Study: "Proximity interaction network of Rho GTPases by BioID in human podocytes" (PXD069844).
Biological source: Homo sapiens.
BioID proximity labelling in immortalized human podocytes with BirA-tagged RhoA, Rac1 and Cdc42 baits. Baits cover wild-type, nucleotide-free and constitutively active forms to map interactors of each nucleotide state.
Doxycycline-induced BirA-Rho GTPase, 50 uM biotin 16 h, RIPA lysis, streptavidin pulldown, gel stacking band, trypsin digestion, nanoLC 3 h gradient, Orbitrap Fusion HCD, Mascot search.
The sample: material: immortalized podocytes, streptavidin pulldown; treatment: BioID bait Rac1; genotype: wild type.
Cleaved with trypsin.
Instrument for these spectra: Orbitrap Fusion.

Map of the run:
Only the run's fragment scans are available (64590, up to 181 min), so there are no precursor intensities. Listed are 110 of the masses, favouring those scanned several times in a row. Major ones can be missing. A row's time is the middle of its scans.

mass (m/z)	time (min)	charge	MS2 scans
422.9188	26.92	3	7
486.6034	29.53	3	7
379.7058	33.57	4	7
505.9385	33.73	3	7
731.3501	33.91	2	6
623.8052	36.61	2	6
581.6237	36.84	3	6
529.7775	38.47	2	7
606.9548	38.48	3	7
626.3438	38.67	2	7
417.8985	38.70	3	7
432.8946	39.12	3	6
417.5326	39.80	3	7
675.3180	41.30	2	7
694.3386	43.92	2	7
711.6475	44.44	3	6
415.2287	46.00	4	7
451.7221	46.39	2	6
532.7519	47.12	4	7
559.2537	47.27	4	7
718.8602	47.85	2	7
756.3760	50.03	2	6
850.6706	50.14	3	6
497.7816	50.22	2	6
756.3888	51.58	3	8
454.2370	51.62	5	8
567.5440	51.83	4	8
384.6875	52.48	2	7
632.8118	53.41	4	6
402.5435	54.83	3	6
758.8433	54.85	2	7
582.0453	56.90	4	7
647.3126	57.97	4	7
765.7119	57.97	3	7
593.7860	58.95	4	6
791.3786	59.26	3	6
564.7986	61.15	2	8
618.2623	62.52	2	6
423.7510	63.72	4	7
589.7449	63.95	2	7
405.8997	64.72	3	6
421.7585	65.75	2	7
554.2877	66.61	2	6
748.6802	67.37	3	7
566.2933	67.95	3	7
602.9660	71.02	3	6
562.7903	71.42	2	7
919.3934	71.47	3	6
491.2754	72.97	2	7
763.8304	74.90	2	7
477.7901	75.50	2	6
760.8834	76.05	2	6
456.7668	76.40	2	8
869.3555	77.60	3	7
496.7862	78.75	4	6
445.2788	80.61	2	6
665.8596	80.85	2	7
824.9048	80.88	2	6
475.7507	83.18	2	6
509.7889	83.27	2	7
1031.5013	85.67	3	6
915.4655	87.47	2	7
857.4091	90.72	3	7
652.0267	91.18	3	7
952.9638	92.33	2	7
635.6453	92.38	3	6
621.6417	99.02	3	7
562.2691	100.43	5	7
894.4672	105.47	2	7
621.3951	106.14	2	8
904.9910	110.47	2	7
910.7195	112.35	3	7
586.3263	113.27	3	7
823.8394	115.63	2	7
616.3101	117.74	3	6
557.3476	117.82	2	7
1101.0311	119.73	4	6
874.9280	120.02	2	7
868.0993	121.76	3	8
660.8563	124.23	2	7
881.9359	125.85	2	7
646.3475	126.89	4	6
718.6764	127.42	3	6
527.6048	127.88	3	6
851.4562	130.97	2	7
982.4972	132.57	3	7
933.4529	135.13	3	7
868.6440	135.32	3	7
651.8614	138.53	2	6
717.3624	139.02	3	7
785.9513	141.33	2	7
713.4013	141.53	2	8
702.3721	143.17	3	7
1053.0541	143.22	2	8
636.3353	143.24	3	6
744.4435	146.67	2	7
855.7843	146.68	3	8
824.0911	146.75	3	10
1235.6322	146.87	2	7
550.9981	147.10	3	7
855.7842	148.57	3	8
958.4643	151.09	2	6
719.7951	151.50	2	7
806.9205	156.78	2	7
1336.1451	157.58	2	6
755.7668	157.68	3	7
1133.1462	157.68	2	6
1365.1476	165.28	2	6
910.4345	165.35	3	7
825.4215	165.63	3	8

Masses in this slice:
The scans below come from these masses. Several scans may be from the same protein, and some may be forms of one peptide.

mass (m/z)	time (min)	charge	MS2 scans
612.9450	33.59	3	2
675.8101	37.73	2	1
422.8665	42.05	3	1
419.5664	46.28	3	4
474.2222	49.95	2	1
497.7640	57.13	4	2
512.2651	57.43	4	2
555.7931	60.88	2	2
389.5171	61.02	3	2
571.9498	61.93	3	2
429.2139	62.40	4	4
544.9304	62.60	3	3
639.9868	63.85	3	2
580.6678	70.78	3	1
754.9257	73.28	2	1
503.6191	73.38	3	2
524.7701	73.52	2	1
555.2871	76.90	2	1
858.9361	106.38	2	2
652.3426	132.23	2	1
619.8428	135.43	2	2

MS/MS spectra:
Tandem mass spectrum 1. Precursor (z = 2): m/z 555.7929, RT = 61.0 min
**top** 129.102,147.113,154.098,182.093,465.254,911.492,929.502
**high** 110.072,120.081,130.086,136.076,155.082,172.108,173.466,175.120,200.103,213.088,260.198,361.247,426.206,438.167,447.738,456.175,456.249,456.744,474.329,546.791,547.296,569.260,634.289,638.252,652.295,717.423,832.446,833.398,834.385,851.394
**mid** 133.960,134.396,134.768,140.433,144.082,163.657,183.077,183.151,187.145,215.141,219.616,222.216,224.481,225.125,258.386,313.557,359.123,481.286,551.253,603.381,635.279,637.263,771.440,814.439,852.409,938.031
Top candidate: unidentified

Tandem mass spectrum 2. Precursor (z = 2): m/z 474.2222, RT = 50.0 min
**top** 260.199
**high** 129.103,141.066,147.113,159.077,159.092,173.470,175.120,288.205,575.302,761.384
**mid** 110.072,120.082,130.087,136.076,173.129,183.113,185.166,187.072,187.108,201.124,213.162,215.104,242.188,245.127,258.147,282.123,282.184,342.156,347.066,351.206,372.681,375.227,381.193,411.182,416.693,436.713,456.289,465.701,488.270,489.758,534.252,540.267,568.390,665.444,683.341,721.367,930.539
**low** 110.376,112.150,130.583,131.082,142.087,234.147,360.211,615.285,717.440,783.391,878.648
Top candidate: GEWSHGFK, 99%
Peak annotations:
y1-H2O+	129.103
W immonium	159.092
y1+	147.113
y5+	575.302
a2+	159.077
y6+	761.384
y1-NH3+	130.087
y3+	351.206
y6-NH3++	372.681
y4+	488.270
b2+	187.072
y6++	381.193
H immonium	110.072
y7-H2O++	436.713
F immonium	120.082
SHG internal	282.123
WSH internal	411.182
precursor-NH3++	465.701

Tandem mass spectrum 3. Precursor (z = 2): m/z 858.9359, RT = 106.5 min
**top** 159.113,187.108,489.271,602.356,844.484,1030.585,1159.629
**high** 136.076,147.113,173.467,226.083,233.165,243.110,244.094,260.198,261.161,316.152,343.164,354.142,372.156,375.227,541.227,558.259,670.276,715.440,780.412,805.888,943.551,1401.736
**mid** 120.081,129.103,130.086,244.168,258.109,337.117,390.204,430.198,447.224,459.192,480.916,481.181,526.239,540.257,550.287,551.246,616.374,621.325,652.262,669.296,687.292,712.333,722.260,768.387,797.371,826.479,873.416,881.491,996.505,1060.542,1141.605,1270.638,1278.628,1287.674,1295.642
Top candidate: SVENQESVEIINDLK, 99%
Peak annotations:
y9+	1030.585
y7+	844.484
a2+	159.113
y5+	602.356
y10+	1159.629
y4+	489.271
b2+	187.108
y6+	715.440
y8+	943.551
EN-H2O internal	226.083
y2+	260.198
b6-NH3+	670.276
NQ internal	243.110
y1+	147.113
b3+	316.152
VEN internal	343.164
ENQ-H2O internal	354.142
EN internal	244.094
b5-NH3+	541.227
b5+	558.259
ENQ internal	372.156
y12+	1401.736
y3+	375.227
y1-H2O+	129.103
y7-H2O+	826.479
y10-H2O+	1141.605
b4+	430.198
y11+	1287.674
y1-NH3+	130.086
b6+	687.292
b6-H2O+	669.296
QE internal	258.109

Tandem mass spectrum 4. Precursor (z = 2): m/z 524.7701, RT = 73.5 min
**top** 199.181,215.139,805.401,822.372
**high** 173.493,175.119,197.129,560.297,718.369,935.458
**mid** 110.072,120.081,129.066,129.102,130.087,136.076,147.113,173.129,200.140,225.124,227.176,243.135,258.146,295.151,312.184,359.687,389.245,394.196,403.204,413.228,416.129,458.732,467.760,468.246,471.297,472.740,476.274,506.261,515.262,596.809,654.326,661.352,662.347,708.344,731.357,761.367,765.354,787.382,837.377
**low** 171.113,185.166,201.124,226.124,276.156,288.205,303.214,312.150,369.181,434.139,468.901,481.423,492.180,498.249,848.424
Top candidate: LLGC(+58.01)QSIEK, 99%
Peak annotations:
y7+	822.372
a2+	199.181
y8+	935.458
y1-H2O+	129.102
b2+	227.176
y1+	147.113
y6+	765.354
y1-NH3+	130.087
y3+	389.245
y4+	476.274
y2-H2O+	258.146
GC(+58.01)QS internal	434.139
y2+	276.156

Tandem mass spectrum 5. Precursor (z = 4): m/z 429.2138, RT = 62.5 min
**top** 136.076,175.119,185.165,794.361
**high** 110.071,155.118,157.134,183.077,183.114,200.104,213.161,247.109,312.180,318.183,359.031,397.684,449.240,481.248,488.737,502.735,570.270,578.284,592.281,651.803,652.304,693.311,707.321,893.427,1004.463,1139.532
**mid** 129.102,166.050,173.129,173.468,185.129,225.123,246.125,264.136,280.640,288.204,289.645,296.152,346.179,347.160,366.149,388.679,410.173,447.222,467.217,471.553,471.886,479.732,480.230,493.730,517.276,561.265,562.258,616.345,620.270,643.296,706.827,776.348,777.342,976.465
Top candidate: VLAQYYT(-18.01)VTDEHHR, 90%
Peak annotations:
y6+	794.361
Y immonium	136.076
a2+	185.165
y1+	175.119
y4+	578.284
y2+	312.180
AQ internal	200.104
y9++	570.270
y8++	488.737
y3+	449.240
y5+	693.311
y6++	397.684
YT(-18.01) internal	247.109
b2+	213.161
y9+	1139.532
LA-CO internal	157.134
H immonium	110.071
y10++ isotope	652.304
y11-NH3++	707.321
y10++	651.803
T(-18.01)V-CO internal	155.118
T(-18.01)V internal	183.114
y7+	893.427
y3++	225.123
y4-H2O++	280.640
LA internal	185.129
y4++	289.645
y9-H2O++	561.265
y10-NH3++	643.296
y6-H2O+	776.348
YT(-18.01)V internal	346.179
y6-NH3+	777.342
YYT(-18.01) internal	410.173
y8-H2O++ isotope	480.230
y7++	447.222
y8-H2O++	479.732
y11-H2O++	706.827
y8+	976.465
y5++	347.160
y6-H2O++	388.679

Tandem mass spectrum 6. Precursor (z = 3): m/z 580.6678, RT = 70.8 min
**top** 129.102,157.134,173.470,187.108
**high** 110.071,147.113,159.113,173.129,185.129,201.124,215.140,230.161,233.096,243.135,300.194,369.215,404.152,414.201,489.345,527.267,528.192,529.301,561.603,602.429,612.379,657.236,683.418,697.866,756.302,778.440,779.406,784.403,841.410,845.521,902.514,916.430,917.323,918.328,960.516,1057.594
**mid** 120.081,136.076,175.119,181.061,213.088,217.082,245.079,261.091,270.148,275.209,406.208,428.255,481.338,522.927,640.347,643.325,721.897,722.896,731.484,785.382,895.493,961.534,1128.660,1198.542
Top candidate: AILK(+58.01)QAPDNEITIKK, 70%
Peak annotations:
a2+	157.134
y1-H2O+	129.102
y4+	489.345
y1+	147.113
b6+	683.418
y9+	1057.594
y5+	602.429
b2+	185.129
y9++	529.301
y13++	778.440
y7+	845.521
b5+	612.379
b8+	895.493
y6+	731.484
y12++	721.897
y2+	275.209
LK(+58.01)Q internal	428.255

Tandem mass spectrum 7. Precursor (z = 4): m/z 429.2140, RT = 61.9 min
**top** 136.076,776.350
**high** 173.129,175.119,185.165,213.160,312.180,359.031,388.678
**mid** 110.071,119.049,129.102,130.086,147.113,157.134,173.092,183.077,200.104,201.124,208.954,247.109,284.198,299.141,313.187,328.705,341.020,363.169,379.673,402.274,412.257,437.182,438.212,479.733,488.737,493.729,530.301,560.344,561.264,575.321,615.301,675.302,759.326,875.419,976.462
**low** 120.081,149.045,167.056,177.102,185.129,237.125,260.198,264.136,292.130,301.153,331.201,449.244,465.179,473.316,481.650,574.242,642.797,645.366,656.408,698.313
The same precursor as scan 5. A modification may sit on another residue here, which would move the fragments between the two sites. Shared peaks include scan 5's b2+, y1+, y2+, y3+, y8+ and y8++.
Top candidate: VLAQYYTVTD(-18.01)EHHR, 70%; or VLAQYYTVTDE(-18.01)HHR, 15%; or VLAQYYTVT(-18.01)DEHHR, 5%
Same sequence; the site is what is uncertain.
Peak annotations for the first candidate:
Y immonium	136.076
y6+	776.350
TV-CO internal	173.129
y6++	388.678
a2+	185.165
y1+	175.119
b2+	213.160
y2+	312.180
AQ internal	200.104
y7++	438.212
y5+	675.302
y7+	875.419
y8-H2O++	479.733
y8++	488.737
TV internal	201.124
LAQ internal	313.187
H immonium	110.071
y6-NH3+	759.326
b4+	412.257
y6-H2O++	379.673
y9-H2O++	561.264
AQY internal	363.169
y8+	976.462
b5+	575.321
b3+	284.198
LA-CO internal	157.134
y3+	449.244
LA internal	185.129
y10-H2O++	642.797
QY-CO internal	264.136
QY internal	292.130

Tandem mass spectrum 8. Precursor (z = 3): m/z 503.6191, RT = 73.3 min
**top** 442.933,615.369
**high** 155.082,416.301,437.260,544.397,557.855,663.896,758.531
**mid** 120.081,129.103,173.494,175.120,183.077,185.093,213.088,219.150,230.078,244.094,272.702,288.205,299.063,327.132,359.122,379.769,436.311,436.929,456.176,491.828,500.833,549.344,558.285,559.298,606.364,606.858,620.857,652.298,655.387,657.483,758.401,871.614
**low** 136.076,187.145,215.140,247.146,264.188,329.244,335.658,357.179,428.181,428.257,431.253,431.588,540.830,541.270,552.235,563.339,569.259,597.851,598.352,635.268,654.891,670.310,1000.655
Top candidate: (-17.03)-QAPDNEITIKKLR, 99%
Peak annotations:
y11+++	442.933
y10++	615.369
y6+	758.531
y9++	557.855
y4+	544.397
y3+	416.301
a2+	155.082
y11++	663.896
y10-NH3++	606.858
PD internal	213.088
PDNE internal	456.176
y5+	657.483
y7++	436.311
y7+	871.614
y6++	379.769
DNE internal	359.122
y1+	175.120
y8++	500.833
PDN internal	327.132
y2+	288.205
y10-H2O++	606.364
PD-CO internal	185.093
y8-H2O++	491.828
DN internal	230.078
b2+	183.077
y9-NH3++	549.344
NE internal	244.094
y4++	272.702
y11-NH3++	655.387
y5++	329.244
PDNEI internal	569.259
IT-CO internal	187.145
IT internal	215.140
y8+	1000.655
PDNEIT internal	670.310
y4-NH3++	264.188
y11-H2O++	654.891
NEI internal	357.179

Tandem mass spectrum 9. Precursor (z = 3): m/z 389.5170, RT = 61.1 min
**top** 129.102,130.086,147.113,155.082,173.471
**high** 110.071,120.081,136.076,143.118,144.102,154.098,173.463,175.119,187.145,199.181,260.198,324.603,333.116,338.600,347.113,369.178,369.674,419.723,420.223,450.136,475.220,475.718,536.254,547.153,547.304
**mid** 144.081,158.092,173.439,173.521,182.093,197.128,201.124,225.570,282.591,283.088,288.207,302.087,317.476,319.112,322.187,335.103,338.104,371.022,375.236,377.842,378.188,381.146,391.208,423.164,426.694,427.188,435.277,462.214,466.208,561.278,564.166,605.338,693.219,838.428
Top candidate: QAPDNEITIK plus a calcium ion in place of two protons (+37.947 Da), site not determined, 90%
Peak annotations:
y1-H2O+	129.102
y1+	147.113
y1-NH3+	130.086
y8-NH3++	475.718
y8-H2O++	475.220
b5-NH3+	547.153
b4+	450.136
y2+	260.198
b5+	564.166
y7-NH3++	427.188
b2-H2O+	182.093
b6+	693.219
y7-H2O++	426.694

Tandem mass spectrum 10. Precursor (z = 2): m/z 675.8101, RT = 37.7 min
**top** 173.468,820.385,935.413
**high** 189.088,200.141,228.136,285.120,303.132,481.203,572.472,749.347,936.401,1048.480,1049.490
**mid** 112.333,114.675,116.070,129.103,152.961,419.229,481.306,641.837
Top candidate: STNLDASENTGNK, 99%
Peak annotations:
y9+	935.413
y8+	820.385
y7+	749.347
b3+	303.132
NL-CO internal	200.141
b2+	189.088
NL internal	228.136
b3-H2O+	285.120
y4+	419.229
y1-H2O+	129.103

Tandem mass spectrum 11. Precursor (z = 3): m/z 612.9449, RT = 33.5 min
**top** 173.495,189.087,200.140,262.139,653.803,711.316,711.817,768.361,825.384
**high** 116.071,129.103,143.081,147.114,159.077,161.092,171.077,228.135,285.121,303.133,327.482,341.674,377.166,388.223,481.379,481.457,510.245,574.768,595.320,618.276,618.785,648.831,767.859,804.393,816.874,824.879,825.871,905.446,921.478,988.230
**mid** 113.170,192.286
Relative to scan 10, the neutral mass is about 486.21 Da heavier. Recurring here: scan 10's b2+ and b3+. Moved by the same mass: scan 10's y4+ to 905.446 (y8+ here).
Top candidate: STNLDASENTGNKQDDK, 99%
Peak annotations:
y13++ isotope	711.817
y12++	653.803
y13++	711.316
y15++ isotope	825.384
b2+	189.087
NL-CO internal	200.140
y2+	262.139
y11++	618.276
a2+	161.092
y7+	804.393
y15++	824.879
b3-H2O+	285.121
y14++	767.859
y1+	147.114
b2-H2O+	171.077
b3+	303.133
y9++	510.245
y8+	905.446
NL internal	228.135
y1-H2O+	129.103
y10++	574.768
y3+	377.166
AS internal	159.077

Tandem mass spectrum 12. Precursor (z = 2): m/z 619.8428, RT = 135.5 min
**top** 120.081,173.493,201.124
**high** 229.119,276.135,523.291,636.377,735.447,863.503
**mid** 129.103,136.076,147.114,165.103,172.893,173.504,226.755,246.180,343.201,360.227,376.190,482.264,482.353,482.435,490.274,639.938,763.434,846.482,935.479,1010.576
Top candidate: DLFQVIYNVK, 99%
Peak annotations:
F immonium	120.081
a2+	201.124
y6+	735.447
y5+	636.377
b2+	229.119
FQ internal	276.135
y4+	523.291
y7+	863.503
y8+	1010.576
y7-NH3+	846.482
y3+	360.227
Y immonium	136.076
y1+	147.114
b3+	376.190
y3-NH3+	343.201
y2+	246.180
y1-H2O+	129.103

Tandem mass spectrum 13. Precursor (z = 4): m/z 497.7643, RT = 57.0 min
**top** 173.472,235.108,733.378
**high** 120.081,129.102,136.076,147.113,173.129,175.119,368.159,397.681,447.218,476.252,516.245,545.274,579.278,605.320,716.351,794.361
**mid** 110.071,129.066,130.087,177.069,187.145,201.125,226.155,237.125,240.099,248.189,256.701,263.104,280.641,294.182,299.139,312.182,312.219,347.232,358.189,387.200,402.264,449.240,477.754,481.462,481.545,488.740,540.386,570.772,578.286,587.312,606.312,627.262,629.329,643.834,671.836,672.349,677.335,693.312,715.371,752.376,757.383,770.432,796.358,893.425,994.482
Compared with scan 5, the neutral mass is about 274.20 Da heavier. Shared peaks include that scan's y2+, y3+, y4+, y5+, y6+, y6++, y7+ and y7++.
Top candidate: KKVLAQYYTVTDEHHR, 99%
Peak annotations:
Y immonium	136.076
y6+	794.361
b15+++	605.320
b2++	129.102
y1+	175.119
y6++	397.681
LAQY internal	476.252
y9++	579.278
y7++	447.218
y5+	693.312
y4+	578.286
y3+	449.240
y8-H2O++	488.740
y2+	312.182
y7+	893.425
y9-NH3++	570.772
b5+	540.386
y4-H2O++	280.641
H immonium	110.071
y8+	994.482

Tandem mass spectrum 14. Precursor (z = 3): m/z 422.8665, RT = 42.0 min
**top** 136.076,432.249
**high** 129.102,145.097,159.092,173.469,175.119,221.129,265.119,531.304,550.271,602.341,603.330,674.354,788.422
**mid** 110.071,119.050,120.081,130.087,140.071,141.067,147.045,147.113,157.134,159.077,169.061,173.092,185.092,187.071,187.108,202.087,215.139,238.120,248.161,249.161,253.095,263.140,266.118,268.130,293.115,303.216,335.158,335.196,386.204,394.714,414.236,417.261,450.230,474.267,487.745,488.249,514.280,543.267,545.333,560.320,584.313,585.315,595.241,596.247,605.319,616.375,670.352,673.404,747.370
Top candidate: YEGEWANNKR, 99%
Peak annotations:
Y immonium	136.076
y5+	602.341
W immonium	159.092
y1+	175.119
y4+	531.304
a2+	265.119
y6+	788.422
y6++	394.714
y5-NH3+	585.315
y8++ isotope	488.249
y4-NH3+	514.280
y8++	487.745
y3+	417.261
y9-H2O++	543.267
y6-NH3++	386.204
y7-H2O++	450.230
b2+	293.115
y2+	303.216

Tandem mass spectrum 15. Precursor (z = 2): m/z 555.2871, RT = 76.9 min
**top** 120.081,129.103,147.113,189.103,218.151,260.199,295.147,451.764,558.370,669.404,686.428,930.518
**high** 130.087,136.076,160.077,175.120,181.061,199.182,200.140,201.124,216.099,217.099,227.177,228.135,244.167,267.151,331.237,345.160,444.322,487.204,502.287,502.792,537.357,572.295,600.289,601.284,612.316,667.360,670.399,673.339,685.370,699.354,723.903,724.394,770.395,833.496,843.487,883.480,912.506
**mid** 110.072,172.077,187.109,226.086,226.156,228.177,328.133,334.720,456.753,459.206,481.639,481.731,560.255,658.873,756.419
Top candidate: no confident match

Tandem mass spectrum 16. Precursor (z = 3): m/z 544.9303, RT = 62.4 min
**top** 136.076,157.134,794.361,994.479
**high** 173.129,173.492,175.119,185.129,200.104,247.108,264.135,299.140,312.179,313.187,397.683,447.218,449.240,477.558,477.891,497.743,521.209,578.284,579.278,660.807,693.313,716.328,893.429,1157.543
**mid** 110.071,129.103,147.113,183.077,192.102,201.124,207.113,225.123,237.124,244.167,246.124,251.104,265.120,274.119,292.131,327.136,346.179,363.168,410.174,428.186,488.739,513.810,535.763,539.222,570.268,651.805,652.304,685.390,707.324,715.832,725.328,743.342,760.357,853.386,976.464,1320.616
Compared with scan 13, this peptide measures about 355.26 Da lighter. Recurring here: that scan's y4+, y5+, y6+, y6++, y7+, y7++, y8+ and y9++. Moved by the same mass: scan 13's b5+ to 185.129 (b2+ here).
Top candidate: LAQYYTVTDEHHR, 99%
Peak annotations:
y6+	794.361
Y immonium	136.076
a2+	157.134
y8+	994.479
y9++	579.278
y11-NH3++	716.328
y7+	893.429
y4+	578.284
y1+	175.119
y5+	693.313
b2+	185.129
y8++	497.743
y2+	312.179
y3+	449.240
YT-H2O internal	247.108
AQ internal	200.104
y9+	1157.543
y6++	397.683
YY-CO internal	299.140
y10++	660.807
y7++	447.218
TV-CO internal	173.129
b3+	313.187
QY-CO internal	264.135
y11-H2O++	715.832
QY internal	292.131
YY internal	327.136
y8-H2O++	488.739
b11-H2O++	652.304
y12++	760.357
y9-H2O++	570.268
YYT-H2O internal	410.174
AQY internal	363.168
YT internal	265.120
TV internal	201.124
YYT internal	428.186
YT-CO internal	237.124
y10+	1320.616
H immonium	110.071
y3++	225.123
y10-H2O++	651.805
y8-H2O+	976.464

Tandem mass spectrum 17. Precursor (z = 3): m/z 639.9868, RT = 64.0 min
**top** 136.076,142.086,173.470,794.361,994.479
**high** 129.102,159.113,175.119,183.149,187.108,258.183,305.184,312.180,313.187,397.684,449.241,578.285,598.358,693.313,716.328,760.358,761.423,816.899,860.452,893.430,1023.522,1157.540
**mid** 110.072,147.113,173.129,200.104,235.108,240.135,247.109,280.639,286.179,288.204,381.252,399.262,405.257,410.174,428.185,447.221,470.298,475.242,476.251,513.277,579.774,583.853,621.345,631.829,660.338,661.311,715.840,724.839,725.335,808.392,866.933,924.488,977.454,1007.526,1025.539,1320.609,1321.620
Relative to scan 13, this peptide measures about 70.09 Da lighter. Recurring here: that scan's y3+, y4+, y5+, y6+, y6++, y7+, y7++ and y8+. Shifted by that mass: that scan's b5+ to 470.298 (b4+ here).
Top candidate: K(+58.01)VLAQYYTVTDEHHR, 75%
Peak annotations:
y6+	794.361
Y immonium	136.076
y8+	994.479
y7+	893.430
b6+	761.423
y4+	578.285
y5+	693.313
y13++	816.899
y1+	175.119
b5+	598.358
y3+	449.241
y9+	1157.540
a1+	159.113
y2+	312.180
y11-NH3++	716.328
y12++	760.358
y6++	397.684
a2+	258.183
LAQ internal	313.187
y10+ isotope	1321.620
b8-H2O+	1007.526
y10+	1320.609
y13-NH3++	808.392
y7++	447.221
y11++ isotope	725.335
AQ internal	200.104
LAQY internal	476.251
b3+	399.262
b2+	286.179
b4+	470.298
y11++	724.839
b7+	924.488
y4-H2O++	280.639
H immonium	110.072
b3-H2O+	381.252
b8++	513.277
b8+	1025.539
YYT-H2O internal	410.174
y11-H2O++	715.840
YYT internal	428.185
y8-NH3+	977.454

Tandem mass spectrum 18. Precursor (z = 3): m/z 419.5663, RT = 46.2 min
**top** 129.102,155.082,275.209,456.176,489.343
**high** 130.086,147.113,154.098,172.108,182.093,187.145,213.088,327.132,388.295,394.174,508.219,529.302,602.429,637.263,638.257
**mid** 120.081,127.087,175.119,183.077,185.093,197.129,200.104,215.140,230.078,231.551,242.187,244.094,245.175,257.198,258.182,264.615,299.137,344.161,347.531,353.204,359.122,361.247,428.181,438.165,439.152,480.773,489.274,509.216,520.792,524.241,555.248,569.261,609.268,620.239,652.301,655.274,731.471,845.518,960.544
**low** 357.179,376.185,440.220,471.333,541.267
Top candidate: QAPDNEITIKK, 99%
Peak annotations:
y1-H2O+	129.102
y4+	489.343
PDNE internal	456.176
y2+	275.209
b6-H2O+	637.263
PDN internal	327.132
y1+	147.113
b5-H2O+	508.219
b2-H2O+	182.093
IT-CO internal	187.145
PD internal	213.088
a2+	172.108
y5+	602.429
b4-H2O+	394.174
y9++	529.302
y3+	388.295
y1-NH3+	130.086
y2-H2O+	257.198
y8+	960.544
IK internal	242.187
b2-NH3+	183.077
IT internal	215.140
y7+	845.518
PD-CO internal	185.093
NE internal	244.094
y9+++	353.204
b2+	200.104
y4++	245.175
y6+	731.471
PDNEI internal	569.261
DNE internal	359.122
IT-H2O internal	197.129
DN internal	230.078
y9-NH3++	520.792
b6+	655.274
y8++	480.773
y2-NH3+	258.182
y4-H2O+	471.333
NEI internal	357.179

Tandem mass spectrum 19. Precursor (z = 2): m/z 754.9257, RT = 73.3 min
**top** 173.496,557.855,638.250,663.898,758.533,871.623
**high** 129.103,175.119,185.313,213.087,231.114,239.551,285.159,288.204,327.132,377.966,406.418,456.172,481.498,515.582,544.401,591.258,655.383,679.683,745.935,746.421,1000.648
The same neutral mass as scan 8, in a different charge state and at about the same time. The peaks in common include scan 8's y1+, y2+, y4+, y6+, y7+, y8+, y9++ and y11++.
Top candidate: (-17.03)-QAPDNEITIKKLR, 99%
Peak annotations:
y6+	758.533
y11++	663.898
y9++	557.855
b6+	638.250
y7+	871.623
precursor-NH3++	746.421
y1+	175.119
y11-NH3++	655.383
y4+	544.401
PDN internal	327.132
precursor-H2O++	745.935
y2+	288.204
y8+	1000.648

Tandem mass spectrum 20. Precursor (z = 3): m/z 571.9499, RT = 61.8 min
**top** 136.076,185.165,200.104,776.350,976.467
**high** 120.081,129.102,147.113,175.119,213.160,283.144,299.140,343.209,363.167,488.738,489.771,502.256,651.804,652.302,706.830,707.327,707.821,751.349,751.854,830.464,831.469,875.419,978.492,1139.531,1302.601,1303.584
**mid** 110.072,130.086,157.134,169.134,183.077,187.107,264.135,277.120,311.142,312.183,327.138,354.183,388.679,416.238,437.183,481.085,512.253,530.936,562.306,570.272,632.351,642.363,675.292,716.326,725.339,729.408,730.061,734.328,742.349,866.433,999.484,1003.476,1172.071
Same neutral mass as scan 5, in a different charge state. A modification may sit on another residue here, which would move the fragments between the two sites. The peaks in common include that scan's b2+, y1+, y2+, y8+, y8++, y9+, y9++ and y10++.
Top candidate: VLAQYYTVTD(-18.01)EHHR, 65%; or VLAQYYTVTDE(-18.01)HHR, 15%; or VLAQYYTVT(-18.01)DEHHR, 10%
Same sequence; the site is what is uncertain.
Peak annotations for the first candidate:
a2+	185.165
y8+	976.467
y6+	776.350
Y immonium	136.076
AQ internal	200.104
y7+	875.419
b2+	213.160
y9+	1139.531
y1+	175.119
y10++ isotope	652.302
y10++	651.804
y12++ isotope	751.854
YY-CO internal	299.140
AQY internal	363.167
y11-NH3++	707.327
y12++	751.349
y8++	488.738
y10+	1302.601
y11-H2O++	706.830
H immonium	110.072
y9++	570.272
y2+	312.183
y5+	675.292
y6++	388.679
YY internal	327.138
y12-H2O++	742.349

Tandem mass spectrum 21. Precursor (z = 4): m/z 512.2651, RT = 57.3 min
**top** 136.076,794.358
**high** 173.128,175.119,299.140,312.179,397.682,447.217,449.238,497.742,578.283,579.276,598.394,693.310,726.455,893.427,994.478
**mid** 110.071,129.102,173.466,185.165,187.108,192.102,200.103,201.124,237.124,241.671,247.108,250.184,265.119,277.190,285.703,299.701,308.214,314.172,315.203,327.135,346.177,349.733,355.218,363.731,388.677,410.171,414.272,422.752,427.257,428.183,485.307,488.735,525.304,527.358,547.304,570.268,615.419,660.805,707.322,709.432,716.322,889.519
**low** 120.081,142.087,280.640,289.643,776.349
Compared with scan 13, this peptide measures about 58.00 Da heavier. Recurring here: scan 13's y4+, y5+, y6+, y6++, y7+, y7++, y8+ and y9++. Shifted by that mass: scan 13's b5+ to 598.394.
Top candidate: K(+58.01)KVLAQYYTVTDEHHR, 50%; or KK(+58.01)VLAQYYTVTDEHHR, 20%
Same sequence; the site is what is uncertain.
Peak annotations for the first candidate:
Y immonium	136.076
y6+	794.358
y8++	497.742
y6++	397.682
y9++	579.276
TV-CO internal	173.128
y7+	893.427
b6+	726.455
y5+	693.310
y7++	447.217
y1+	175.119
y4+	578.283
b5+	598.394
y2+	312.179
y8+	994.478
YY-CO internal	299.140
y3+	449.238
b4+	527.358
TV internal	201.124
YT-H2O internal	247.108
y10++	660.805
y9-H2O++	570.268
y11-NH3++	716.322
b6++	363.731
y8-H2O++	488.735
b7+	889.519
b2+	315.203
YT-CO internal	237.124
YT internal	265.119
b3+	414.272
b5++	299.701
YY internal	327.135
AQ internal	200.103
H immonium	110.071
b6-NH3++	355.218
b6-NH3+	709.432
y6-H2O++	388.677
YYT internal	428.183
YYT-H2O internal	410.171
y4-H2O++	280.640
y4++	289.643
y6-H2O+	776.349

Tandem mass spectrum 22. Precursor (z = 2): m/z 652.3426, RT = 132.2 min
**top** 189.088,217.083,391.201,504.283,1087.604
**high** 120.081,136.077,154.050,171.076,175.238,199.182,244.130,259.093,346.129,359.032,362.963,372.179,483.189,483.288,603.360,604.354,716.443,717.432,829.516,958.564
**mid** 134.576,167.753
Top candidate: SEEELLVIFN(-17.03)K, 75%
Peak annotations:
a2+	189.088
y9+	1087.604
y4+	504.283
b2+	217.083
y3+	391.201
y5+	603.360
y6+	716.443
y8+	958.564
y7+	829.516
EE internal	259.093
b3+	346.129
y2+	244.130
F immonium	120.081
EEL internal	372.179

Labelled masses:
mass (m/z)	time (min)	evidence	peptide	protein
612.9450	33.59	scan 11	STNLDASENTGNKQDDK	AHCTF1
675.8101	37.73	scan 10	STNLDASENTGNK	AHCTF1
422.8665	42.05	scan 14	YEGEWANNKR	JPH1
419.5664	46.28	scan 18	QAPDNEITIKK	LYAR
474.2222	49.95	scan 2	GEWSHGFK	JPH1
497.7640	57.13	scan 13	KKVLAQYYTVTDEHHR	LYAR
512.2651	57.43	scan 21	K(+58.01)KVLAQYYTVTDEHHR (uncertain)	LYAR, if the peptide is right
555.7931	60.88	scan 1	unassigned	-
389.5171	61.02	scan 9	QAPDNEITIK + a calcium ion in place of two protons (+37.947 Da) (site open)	LYAR
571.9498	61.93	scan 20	VLAQYYTVTD(-18.01)EHHR (site uncertain)	LYAR
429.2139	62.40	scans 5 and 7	VLAQYYT(-18.01)VTDEHHR	LYAR
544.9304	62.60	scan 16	LAQYYTVTDEHHR	LYAR
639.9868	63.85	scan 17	K(+58.01)VLAQYYTVTDEHHR (uncertain)	LYAR, if the peptide is right
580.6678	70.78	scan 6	AILK(+58.01)QAPDNEITIKK (uncertain)	LYAR, if the peptide is right
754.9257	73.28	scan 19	(-17.03)-QAPDNEITIKKLR	LYAR
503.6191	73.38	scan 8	(-17.03)-QAPDNEITIKKLR	LYAR
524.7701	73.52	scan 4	LLGC(+58.01)QSIEK	AHCTF1
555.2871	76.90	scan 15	unassigned	-
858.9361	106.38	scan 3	SVENQESVEIINDLK	AHCTF1
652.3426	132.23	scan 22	SEEELLVIFN(-17.03)K (uncertain)	LYAR, if the peptide is right
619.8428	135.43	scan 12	DLFQVIYNVK	DAB2

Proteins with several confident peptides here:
- Scans 2 and 14: 2 peptides of Junctophilin-1 (JPH1, Q9HDC5). These scans cover residues 84-91 and 304-313 of its 661 residues.
- Scans 3, 4, 10 and 11: 4 peptides of Protein ELYS (AHCTF1, Q8WYP5). These scans cover residues 351-359, 1878-1892 and 1908-1924 of its 2266 residues.
- Scans 5, 7, 8, 9, 13, 16, 18, 19 and 20: 6 peptides of Cell growth-regulating nucleolar protein (LYAR, Q9NX58). These scans cover residues 321-349 of its 379 residues. Scans 6, 17, 21 and 22 may belong here too.